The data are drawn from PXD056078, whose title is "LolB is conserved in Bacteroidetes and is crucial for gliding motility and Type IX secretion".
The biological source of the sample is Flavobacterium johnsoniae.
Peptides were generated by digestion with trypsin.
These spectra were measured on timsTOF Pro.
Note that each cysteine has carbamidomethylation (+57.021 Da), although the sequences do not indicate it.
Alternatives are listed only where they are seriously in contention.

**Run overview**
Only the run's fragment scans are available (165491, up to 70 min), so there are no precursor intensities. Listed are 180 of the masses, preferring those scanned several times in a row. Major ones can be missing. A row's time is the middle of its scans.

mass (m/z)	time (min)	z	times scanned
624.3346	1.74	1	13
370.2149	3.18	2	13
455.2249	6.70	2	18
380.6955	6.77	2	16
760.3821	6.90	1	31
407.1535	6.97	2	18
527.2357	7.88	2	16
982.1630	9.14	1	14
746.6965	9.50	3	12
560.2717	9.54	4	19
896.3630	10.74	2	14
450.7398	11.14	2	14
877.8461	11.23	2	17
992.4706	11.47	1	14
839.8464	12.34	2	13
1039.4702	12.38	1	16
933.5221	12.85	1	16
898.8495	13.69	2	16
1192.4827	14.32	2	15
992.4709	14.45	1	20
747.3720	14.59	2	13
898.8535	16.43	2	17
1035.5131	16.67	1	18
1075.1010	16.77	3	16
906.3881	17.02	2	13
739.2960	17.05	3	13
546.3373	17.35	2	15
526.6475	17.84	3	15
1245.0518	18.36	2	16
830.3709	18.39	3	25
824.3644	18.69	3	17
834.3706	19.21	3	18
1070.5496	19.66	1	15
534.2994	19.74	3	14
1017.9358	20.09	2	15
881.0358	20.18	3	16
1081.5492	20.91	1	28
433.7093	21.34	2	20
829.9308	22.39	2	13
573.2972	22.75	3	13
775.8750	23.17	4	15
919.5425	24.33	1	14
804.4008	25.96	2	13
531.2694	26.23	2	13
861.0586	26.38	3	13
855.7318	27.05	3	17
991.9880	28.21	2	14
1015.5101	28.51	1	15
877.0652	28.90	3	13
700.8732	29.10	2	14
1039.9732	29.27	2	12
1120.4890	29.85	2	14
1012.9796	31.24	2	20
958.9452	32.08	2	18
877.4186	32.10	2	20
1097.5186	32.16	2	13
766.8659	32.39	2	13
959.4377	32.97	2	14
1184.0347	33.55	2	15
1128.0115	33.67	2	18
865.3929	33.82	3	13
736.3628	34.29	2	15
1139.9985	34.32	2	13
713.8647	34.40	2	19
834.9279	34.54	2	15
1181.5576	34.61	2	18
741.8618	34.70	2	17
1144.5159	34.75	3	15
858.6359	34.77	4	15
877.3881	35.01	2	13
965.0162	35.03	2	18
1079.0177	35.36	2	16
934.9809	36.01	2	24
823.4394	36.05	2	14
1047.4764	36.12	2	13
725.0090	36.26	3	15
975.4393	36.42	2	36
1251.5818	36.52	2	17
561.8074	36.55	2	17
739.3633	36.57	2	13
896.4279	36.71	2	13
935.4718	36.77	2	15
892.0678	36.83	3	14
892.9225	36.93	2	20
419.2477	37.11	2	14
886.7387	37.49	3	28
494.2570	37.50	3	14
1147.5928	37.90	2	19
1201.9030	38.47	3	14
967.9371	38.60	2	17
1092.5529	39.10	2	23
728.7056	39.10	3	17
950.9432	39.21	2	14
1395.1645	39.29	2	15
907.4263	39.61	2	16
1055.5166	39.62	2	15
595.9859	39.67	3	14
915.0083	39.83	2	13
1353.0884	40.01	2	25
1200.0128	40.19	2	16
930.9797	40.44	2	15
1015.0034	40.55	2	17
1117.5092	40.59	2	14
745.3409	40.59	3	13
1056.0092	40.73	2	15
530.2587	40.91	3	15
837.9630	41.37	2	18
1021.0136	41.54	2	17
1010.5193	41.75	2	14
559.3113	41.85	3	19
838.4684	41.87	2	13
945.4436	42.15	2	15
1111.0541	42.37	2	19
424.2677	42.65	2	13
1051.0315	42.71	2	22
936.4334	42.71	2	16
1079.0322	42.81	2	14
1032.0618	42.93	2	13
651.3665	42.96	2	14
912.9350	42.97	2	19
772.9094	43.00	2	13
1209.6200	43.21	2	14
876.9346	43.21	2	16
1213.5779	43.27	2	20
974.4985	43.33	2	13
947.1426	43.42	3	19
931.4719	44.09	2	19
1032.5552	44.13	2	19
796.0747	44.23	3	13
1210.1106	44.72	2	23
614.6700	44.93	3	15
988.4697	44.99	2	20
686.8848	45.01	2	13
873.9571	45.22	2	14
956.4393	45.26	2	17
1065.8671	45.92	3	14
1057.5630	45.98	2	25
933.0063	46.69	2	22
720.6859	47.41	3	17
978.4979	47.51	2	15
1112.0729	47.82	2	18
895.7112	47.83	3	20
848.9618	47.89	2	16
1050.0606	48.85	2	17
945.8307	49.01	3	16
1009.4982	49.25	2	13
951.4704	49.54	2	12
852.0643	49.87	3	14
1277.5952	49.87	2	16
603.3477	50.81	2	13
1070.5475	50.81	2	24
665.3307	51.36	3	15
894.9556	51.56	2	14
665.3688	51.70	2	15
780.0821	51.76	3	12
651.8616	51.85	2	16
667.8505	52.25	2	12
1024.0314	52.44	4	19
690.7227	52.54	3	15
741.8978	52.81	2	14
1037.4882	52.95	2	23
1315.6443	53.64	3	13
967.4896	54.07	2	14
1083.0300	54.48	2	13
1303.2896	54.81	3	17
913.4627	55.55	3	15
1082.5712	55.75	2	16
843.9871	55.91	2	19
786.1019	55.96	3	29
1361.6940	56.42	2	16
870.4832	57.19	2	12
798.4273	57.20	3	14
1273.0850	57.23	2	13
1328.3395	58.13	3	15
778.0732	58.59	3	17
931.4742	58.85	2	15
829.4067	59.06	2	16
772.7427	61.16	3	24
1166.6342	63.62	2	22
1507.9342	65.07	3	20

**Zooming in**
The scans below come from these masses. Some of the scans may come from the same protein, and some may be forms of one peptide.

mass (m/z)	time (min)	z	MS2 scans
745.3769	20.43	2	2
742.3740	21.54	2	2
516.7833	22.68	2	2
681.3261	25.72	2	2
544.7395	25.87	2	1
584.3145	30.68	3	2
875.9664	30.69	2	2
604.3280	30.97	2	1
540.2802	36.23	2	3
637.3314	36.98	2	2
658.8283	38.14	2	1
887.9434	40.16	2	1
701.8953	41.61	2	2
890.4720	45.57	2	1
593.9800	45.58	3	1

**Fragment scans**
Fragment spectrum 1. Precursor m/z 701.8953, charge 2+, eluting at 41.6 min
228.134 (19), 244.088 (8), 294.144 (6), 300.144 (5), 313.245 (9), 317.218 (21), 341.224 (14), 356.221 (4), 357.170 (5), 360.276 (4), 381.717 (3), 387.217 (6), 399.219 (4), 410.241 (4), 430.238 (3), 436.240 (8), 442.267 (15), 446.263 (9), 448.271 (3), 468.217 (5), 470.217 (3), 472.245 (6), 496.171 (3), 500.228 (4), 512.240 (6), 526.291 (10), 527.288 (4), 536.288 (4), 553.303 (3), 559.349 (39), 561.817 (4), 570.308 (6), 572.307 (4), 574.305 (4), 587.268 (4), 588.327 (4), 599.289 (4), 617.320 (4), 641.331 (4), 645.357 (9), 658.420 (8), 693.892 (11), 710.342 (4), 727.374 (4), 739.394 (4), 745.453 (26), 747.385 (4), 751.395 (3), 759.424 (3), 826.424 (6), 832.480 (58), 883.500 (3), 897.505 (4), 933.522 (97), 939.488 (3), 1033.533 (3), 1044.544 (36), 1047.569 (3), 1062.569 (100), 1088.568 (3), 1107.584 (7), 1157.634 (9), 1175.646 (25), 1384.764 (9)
Fragment matches:
b(3) 228.13
y(3) 317.22
b(4) 341.22
internal LIE 356.22
y(4) 446.26
b(6)-H2O 553.30
y(5) 559.35
y(11)++ 588.33
y(6) 658.42
b(8)-H2O 727.37
y(7) 745.45
b(9)-H2O 826.42
y(8) 832.48
y(9) 933.52
y(10)-H2O 1044.54
y(10) 1062.57
y(11)-H2O 1157.63
y(11) 1175.65
What it could be:
#1 GGLIETSSVIEGLK (99%)
Protein: D-lactate dehydrogenase (SAMN05444388_11375, A0A1M5UAT3)

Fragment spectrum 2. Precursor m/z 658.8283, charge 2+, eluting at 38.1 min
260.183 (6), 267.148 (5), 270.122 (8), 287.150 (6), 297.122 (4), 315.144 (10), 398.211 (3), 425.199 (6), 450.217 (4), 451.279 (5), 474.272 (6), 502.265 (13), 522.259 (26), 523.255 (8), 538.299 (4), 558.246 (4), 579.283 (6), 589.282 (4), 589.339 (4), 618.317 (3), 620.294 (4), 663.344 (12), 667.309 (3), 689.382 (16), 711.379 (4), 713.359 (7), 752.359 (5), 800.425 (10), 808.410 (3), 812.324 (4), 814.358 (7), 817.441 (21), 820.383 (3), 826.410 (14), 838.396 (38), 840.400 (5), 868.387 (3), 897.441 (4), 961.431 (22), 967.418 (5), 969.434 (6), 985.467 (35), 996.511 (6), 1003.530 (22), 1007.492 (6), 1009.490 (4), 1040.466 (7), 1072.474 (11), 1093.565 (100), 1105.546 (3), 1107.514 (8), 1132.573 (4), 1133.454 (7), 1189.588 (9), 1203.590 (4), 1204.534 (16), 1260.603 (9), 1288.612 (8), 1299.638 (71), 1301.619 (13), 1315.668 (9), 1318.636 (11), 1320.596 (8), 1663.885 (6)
Fragment matches:
y(3) 425.20
y(4) 522.26
y(7)-H2O 820.38
y(7) 838.40
y(8) 985.47
y(10) 1203.59
What it could be:
#1 IAFFSTQPYDK (99%)
Protein: D-lactate dehydrogenase (SAMN05444388_11375, A0A1M5UAT3)

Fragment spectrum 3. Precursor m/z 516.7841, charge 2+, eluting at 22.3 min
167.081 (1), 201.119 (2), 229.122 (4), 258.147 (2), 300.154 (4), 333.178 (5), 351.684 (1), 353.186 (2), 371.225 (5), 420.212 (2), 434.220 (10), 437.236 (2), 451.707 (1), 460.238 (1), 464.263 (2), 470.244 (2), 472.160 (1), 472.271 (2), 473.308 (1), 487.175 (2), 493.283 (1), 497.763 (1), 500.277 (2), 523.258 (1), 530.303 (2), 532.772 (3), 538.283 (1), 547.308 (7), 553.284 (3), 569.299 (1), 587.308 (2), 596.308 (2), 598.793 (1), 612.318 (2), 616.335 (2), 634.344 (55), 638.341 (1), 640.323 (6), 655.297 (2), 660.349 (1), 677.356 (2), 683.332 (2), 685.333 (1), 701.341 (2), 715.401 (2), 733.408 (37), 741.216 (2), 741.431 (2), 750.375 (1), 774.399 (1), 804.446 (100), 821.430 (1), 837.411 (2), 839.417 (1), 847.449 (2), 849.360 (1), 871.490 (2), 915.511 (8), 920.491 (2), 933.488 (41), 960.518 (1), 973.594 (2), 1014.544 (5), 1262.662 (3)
Fragment matches:
b(2) 229.12
y(2)-H2O 258.15
b(3) 300.15
y(3) 333.18
y(4) 434.22
y(5) 547.31
y(6)-H2O 616.34
y(6) 634.34
y(7)-H2O 715.40
y(7) 733.41
y(8) 804.45
y(9) 933.49
What it could be:
#1 VEAVSLTGEK (99%)
Protein: DUF4861 domain-containing protein (Fjoh_3122, A5FF84)

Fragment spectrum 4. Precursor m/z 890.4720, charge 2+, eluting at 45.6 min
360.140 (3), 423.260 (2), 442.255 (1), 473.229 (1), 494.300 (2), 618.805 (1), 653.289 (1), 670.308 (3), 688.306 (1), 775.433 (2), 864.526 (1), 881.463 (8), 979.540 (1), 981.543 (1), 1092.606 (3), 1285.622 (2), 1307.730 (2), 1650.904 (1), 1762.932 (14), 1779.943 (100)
Fragment matches:
b(3) 360.14
y(3) 423.26
b(4) 473.23
y(4) 494.30
b(6)-H2O 670.31
b(6) 688.31
y(13)++ 775.43
y(7) 864.53
parent-H2O++ 881.46
y(8) 979.54
y(11) 1307.73
y(14) 1650.90
parent 1779.94
What it could be:
#1 ETELNTLDKLEAYIK (99%)
Protein: DUF4861 domain-containing protein (Fjoh_3122, A5FF84)

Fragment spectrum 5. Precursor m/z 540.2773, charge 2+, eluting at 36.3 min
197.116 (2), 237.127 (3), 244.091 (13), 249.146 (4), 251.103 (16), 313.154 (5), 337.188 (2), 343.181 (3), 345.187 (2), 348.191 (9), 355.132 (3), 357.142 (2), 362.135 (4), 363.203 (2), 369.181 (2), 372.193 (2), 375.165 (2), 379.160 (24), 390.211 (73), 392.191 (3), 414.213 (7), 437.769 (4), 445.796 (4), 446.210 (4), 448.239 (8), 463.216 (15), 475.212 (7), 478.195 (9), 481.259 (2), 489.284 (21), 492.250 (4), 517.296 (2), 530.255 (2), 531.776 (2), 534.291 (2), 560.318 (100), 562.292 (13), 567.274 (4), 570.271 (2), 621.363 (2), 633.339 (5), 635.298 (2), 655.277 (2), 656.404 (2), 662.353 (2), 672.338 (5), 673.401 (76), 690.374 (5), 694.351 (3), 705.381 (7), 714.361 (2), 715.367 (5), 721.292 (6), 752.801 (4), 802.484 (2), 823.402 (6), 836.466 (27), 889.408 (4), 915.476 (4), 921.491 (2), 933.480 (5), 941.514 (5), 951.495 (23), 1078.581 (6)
Fragment matches:
b(3) 244.09
internal YIA 348.19
y(3) 390.21
internal AVWG 414.21
internal ADYI 463.22
y(4) 489.28
parent-NH3++ 531.78
y(5) 560.32
b(7)-H2O 672.34
y(6) 673.40
y(7) 836.47
y(8)-H2O 933.48
y(8) 951.50
What it could be:
#1 GADYIAVWGK (99%)
Protein: DUF4861 domain-containing protein (Fjoh_3122, A5FF84)

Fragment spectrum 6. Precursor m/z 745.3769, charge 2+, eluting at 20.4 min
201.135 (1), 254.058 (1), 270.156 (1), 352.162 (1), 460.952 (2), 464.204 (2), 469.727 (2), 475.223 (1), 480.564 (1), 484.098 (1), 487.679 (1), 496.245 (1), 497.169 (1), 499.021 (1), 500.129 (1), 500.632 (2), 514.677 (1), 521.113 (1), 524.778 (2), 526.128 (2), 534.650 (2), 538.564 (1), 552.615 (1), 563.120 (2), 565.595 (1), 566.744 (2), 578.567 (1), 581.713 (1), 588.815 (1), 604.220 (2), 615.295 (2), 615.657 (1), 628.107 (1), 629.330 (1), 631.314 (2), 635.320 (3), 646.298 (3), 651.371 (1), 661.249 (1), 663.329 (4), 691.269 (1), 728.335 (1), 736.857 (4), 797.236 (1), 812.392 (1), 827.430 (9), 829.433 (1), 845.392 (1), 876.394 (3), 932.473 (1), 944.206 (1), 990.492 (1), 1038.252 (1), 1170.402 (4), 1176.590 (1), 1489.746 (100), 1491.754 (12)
Fragment matches:
y(5) 629.33
b(5)-NH3 646.30
b(5) 663.33
y(7) 827.43
y(8) 990.49
parent 1489.75
What it could be:
#1 KANWYPTPEQQK (90%)
Protein: DUF4861 domain-containing protein (Fjoh_3122, A5FF84)

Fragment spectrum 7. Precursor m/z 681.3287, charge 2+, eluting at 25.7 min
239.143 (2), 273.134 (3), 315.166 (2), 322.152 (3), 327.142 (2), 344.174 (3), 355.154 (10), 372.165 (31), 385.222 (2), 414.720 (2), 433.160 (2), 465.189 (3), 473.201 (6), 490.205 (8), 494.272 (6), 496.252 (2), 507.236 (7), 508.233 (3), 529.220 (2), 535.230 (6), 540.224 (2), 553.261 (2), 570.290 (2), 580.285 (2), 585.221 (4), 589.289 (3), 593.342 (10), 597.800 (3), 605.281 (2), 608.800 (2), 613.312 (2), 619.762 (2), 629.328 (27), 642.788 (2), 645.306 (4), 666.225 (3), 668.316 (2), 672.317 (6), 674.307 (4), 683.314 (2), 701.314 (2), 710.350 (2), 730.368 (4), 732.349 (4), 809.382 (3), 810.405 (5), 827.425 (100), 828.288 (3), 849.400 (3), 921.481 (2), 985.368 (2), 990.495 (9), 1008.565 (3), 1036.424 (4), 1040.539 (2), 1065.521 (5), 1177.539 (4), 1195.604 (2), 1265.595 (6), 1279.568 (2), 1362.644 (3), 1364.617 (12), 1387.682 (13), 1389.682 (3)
Compared with scan 6, this peptide measures about 128.10 Da lighter. Shared peaks include scan 6's y(5), y(7) and y(8). Shifted by that mass: that scan's b(5) to 535.23 (b(4) here).
Fragment matches:
y(5)++ 315.17
a(3) 344.17
b(3) 372.17
y(3)-H2O 385.22
a(4) 507.24
b(4) 535.23
internal PTPEQ 553.26
y(9)-NH3++ 580.29
y(5) 629.33
parent-H2O++ 672.32
y(6) 730.37
y(7)-NH3 810.41
y(7) 827.43
y(8) 990.50
What it could be:
#1 ANWYPTPEQQK (90%)
Protein: DUF4861 domain-containing protein (Fjoh_3122, A5FF84)

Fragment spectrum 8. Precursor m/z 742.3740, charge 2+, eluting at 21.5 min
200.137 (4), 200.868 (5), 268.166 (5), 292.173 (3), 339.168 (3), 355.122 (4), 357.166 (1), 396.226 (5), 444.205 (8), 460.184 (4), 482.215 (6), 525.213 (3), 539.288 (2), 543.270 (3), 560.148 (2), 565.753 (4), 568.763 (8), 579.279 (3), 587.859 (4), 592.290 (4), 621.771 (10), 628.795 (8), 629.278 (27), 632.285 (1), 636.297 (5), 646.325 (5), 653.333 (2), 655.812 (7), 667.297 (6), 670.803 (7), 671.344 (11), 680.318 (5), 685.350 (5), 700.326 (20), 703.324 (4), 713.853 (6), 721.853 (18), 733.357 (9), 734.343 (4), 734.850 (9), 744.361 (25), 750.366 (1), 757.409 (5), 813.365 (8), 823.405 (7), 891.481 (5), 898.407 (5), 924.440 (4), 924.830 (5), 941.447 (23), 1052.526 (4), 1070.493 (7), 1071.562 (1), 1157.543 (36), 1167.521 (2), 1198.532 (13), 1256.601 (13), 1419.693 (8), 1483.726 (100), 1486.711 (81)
Fragment matches:
a(2) 200.14
b(4)-H2O 396.23
y(3) 444.21
b(5) 543.27
y(10)++ 579.28
y(11)++ 628.80
y(5) 629.28
b(6)-H2O 653.33
b(6) 671.34
y(12)++ 685.35
y(6) 700.33
parent-H2O++ 733.36
y(8)-NH3 924.44
y(8) 941.45
y(9) 1070.49
y(10) 1157.54
y(11) 1256.60
parent 1483.73
What it could be:
#1 NLVSEQIAANCHK (99%)
Protein: GSCFA domain-containing protein (Fjoh_1897, A5FIN8)

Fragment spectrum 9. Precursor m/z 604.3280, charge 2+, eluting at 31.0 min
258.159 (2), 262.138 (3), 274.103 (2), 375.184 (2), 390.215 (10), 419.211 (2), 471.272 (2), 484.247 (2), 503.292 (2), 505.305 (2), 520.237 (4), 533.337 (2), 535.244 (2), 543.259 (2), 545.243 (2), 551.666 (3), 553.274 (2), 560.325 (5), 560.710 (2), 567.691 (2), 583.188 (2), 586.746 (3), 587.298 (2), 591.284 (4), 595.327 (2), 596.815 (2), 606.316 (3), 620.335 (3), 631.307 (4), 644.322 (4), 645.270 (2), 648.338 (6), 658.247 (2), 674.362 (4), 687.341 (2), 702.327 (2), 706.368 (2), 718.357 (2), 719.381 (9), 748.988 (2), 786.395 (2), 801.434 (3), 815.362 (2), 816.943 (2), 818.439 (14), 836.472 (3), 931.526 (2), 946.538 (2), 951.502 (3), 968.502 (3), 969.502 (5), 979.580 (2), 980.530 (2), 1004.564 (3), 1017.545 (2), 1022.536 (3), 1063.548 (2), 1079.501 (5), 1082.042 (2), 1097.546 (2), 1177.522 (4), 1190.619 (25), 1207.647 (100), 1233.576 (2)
Relative to scan 5, this peptide measures about 128.10 Da heavier. Recurring here: that scan's y(3), y(5), y(7) and y(8).
Fragment matches:
y(3) 390.22
y(4)-H2O 471.27
b(5) 535.24
y(5) 560.33
parent-H2O++ 595.33
b(6)-NH3 631.31
b(6) 648.34
b(7) 719.38
b(8)-NH3 801.43
b(8) 818.44
y(7) 836.47
y(8) 951.50
y(9) 1022.54
parent 1207.65
What it could be:
#1 KGADYIAVWGK (99%)
Protein: DUF4861 domain-containing protein (Fjoh_3122, A5FF84)

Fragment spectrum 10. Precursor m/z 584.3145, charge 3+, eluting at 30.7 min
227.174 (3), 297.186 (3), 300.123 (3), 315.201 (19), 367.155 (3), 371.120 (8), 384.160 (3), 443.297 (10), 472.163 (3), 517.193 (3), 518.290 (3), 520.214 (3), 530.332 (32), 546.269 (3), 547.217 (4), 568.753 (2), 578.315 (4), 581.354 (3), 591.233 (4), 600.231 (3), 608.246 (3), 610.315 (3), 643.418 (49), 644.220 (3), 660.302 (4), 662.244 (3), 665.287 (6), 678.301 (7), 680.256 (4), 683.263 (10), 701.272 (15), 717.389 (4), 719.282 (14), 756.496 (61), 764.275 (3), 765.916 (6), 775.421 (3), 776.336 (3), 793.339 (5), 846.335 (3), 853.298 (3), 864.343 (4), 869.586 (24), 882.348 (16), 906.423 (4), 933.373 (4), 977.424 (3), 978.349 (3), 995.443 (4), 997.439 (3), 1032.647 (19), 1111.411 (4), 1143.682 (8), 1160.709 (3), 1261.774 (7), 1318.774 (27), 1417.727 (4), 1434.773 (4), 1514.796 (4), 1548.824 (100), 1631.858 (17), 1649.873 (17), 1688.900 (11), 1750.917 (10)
Fragment matches:
internal LL 227.17
b(3)-H2O 300.12
y(3) 315.20
y(4) 443.30
b(5)-H2O 472.16
y(5) 530.33
parent-H2O+++ 578.32
b(6) 591.23
y(6) 643.42
b(7)-H2O 701.27
b(7) 719.28
y(7) 756.50
y(14)-H2O++ 765.92
b(8)-H2O 864.34
y(8) 869.59
b(8) 882.35
b(9)-H2O 977.42
b(9) 995.44
y(9) 1032.65
y(10)-NH3 1143.68
y(10) 1160.71
y(11) 1261.77
y(12) 1318.77
y(14) 1548.82
y(15)-H2O 1631.86
y(15) 1649.87
parent 1750.92
What it could be:
#1 TTDDGTQYLLISKPAK (99%)
Protein: DUF4861 domain-containing protein (Fjoh_3122, A5FF84)

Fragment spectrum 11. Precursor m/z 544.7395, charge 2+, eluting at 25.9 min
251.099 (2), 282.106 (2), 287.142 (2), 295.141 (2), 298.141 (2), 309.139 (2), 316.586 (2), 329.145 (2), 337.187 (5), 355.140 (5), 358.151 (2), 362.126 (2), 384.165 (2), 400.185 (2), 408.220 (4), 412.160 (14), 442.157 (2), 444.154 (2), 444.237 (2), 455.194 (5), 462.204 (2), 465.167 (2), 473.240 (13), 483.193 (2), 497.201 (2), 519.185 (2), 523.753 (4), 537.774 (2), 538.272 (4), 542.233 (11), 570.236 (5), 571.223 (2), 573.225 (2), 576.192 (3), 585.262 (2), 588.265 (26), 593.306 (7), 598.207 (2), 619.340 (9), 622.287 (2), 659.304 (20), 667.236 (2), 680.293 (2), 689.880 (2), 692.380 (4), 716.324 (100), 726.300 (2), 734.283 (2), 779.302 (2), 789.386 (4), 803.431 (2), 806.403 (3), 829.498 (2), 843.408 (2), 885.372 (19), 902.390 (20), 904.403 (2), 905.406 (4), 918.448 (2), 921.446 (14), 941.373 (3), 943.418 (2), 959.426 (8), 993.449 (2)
Fragment matches:
b(3)-H2O 355.14
b(4)-H2O 412.16
y(3) 473.24
b(5)-H2O 483.19
y(4) 588.27
y(5) 659.30
y(6) 716.32
b(7) 779.30
y(7)-NH3 885.37
y(8) 959.43
What it could be:
#1 EGWGADYYK (99%)
Protein: DUF4861 domain-containing protein (Fjoh_3122, A5FF84)

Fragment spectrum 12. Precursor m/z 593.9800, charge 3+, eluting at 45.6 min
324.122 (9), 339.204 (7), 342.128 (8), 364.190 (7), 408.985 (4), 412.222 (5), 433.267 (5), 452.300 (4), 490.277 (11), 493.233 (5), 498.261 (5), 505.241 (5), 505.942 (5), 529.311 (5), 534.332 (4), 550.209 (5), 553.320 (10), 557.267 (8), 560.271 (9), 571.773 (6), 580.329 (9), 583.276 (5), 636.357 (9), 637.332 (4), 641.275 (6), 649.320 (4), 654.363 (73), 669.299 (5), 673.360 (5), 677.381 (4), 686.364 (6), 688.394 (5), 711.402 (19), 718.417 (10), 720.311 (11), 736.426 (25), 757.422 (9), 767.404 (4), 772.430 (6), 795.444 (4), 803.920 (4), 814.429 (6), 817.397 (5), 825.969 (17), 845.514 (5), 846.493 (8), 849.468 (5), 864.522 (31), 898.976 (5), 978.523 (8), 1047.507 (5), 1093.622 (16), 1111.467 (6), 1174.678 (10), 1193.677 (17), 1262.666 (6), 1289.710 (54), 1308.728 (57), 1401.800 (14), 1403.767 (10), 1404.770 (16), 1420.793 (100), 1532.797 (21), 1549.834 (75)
Fragment matches:
b(3)-H2O 342.13
y(8)++ 490.28
y(11)++ 654.36
y(6)-H2O 718.42
y(6) 736.43
y(7)-H2O 846.49
y(7) 864.52
y(10) 1193.68
y(11)-H2O 1289.71
y(12)-NH3 1403.77
y(12)-NH3 M+1 1404.77
y(12) 1420.79
y(13)-NH3 1532.80
y(13) 1549.83
What it could be:
#1 ETELNTLDKLEAYIK (99%)
Protein: DUF4861 domain-containing protein (Fjoh_3122, A5FF84)

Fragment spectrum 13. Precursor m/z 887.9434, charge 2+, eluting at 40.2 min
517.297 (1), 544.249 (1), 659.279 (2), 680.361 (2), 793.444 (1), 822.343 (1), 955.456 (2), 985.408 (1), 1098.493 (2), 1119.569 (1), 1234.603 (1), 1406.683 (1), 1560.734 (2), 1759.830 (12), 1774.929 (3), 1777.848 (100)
Fragment matches:
y(14) 1560.73
What it could be:
#1 ITYLTDIGSESGDLYK (60%)
Protein: DUF4861 domain-containing protein (Fjoh_3122, A5FF84), if the peptide is right

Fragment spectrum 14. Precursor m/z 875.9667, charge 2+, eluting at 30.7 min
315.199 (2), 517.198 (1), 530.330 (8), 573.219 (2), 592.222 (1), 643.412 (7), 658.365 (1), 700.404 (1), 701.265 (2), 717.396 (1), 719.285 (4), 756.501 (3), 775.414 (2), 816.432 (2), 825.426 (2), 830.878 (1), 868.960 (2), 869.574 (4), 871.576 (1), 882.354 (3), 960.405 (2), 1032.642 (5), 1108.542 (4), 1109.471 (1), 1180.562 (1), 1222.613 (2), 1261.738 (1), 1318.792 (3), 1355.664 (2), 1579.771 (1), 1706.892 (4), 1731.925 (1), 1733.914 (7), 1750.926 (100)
The same neutral mass as scan 10, in a different charge state and at about the same time. Recurring here: that scan's b(8), y(3), y(5), y(6), y(7), y(8), y(9) and y(12).
Fragment matches:
y(3) 315.20
y(5) 530.33
b(6)-H2O 573.22
y(6) 643.41
b(7)-H2O 701.27
y(13)++ 717.40
b(7) 719.29
y(7) 756.50
y(15)-H2O++ 816.43
y(15)++ 825.43
y(8) 869.57
b(8) 882.35
y(9) 1032.64
y(11) 1261.74
y(12) 1318.79
parent 1750.93
What it could be:
#1 TTDDGTQYLLISKPAK (99%)
Protein: DUF4861 domain-containing protein (Fjoh_3122, A5FF84)

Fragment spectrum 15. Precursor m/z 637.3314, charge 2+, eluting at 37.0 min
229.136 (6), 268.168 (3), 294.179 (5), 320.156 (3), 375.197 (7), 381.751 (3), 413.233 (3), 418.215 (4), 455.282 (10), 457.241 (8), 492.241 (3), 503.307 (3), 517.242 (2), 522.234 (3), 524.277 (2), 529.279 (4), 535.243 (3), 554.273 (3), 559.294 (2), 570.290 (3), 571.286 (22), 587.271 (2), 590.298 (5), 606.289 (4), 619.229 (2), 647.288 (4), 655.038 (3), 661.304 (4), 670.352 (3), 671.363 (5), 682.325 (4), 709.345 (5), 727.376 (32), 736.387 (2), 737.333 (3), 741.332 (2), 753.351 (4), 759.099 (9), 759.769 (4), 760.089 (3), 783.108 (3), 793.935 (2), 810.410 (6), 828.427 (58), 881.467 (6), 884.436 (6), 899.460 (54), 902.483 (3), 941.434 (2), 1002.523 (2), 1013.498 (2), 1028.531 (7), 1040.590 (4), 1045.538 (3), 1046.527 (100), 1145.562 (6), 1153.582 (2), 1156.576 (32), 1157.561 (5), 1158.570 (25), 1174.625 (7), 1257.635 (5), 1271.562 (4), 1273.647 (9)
Fragment matches:
y(2) 294.18
b(3) 375.20
y(3) 457.24
b(5)-H2O 529.28
y(4) 571.29
b(6)-NH3 587.27
y(5) 670.35
y(6) 727.38
y(7)-H2O 810.41
y(7) 828.43
y(8) 899.46
y(9)-H2O 1028.53
y(9) 1046.53
y(10)-H2O 1156.58
y(10)-NH3 1157.56
parent 1273.65
What it could be:
#1 VQFATGVNYFK (99%)
Protein: DUF4861 domain-containing protein (Fjoh_3122, A5FF84)

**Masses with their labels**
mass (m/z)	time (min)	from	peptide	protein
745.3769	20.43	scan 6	KANWYPTPEQQK	DUF4861 domain-containing protein (A5FF84)
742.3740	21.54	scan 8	NLVSEQIAANCHK	GSCFA domain-containing protein (A5FIN8)
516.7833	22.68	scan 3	VEAVSLTGEK	DUF4861 domain-containing protein (A5FF84)
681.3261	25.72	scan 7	ANWYPTPEQQK	DUF4861 domain-containing protein (A5FF84)
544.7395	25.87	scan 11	EGWGADYYK	DUF4861 domain-containing protein (A5FF84)
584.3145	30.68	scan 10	TTDDGTQYLLISKPAK	DUF4861 domain-containing protein (A5FF84)
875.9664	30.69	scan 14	TTDDGTQYLLISKPAK	DUF4861 domain-containing protein (A5FF84)
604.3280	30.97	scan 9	KGADYIAVWGK	DUF4861 domain-containing protein (A5FF84)
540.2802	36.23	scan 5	GADYIAVWGK	DUF4861 domain-containing protein (A5FF84)
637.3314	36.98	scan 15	VQFATGVNYFK	DUF4861 domain-containing protein (A5FF84)
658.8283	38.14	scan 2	IAFFSTQPYDK	D-lactate dehydrogenase (A0A1M5UAT3)
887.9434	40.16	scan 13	ITYLTDIGSESGDLYK (uncertain)	DUF4861 domain-containing protein (A5FF84), if the peptide is right
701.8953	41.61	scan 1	GGLIETSSVIEGLK	D-lactate dehydrogenase (A0A1M5UAT3)
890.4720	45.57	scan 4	ETELNTLDKLEAYIK	DUF4861 domain-containing protein (A5FF84)
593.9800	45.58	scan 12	ETELNTLDKLEAYIK	DUF4861 domain-containing protein (A5FF84)

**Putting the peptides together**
- Scans 1 and 2: 2 peptides of D-lactate dehydrogenase (SAMN05444388_11375, A0A1M5UAT3). These scans cover residues 4-14 and 236-249 of its 333 residues.
- Scans 3, 4, 5, 6, 7, 9, 10, 11, 12, 14 and 15: 9 peptides of DUF4861 domain-containing protein (Fjoh_3122, A5FF84). These scans cover residues 87-107, 178-198, 204-214, 240-255 and 268-282 of its 283 residues. Scan 13 may belong here too.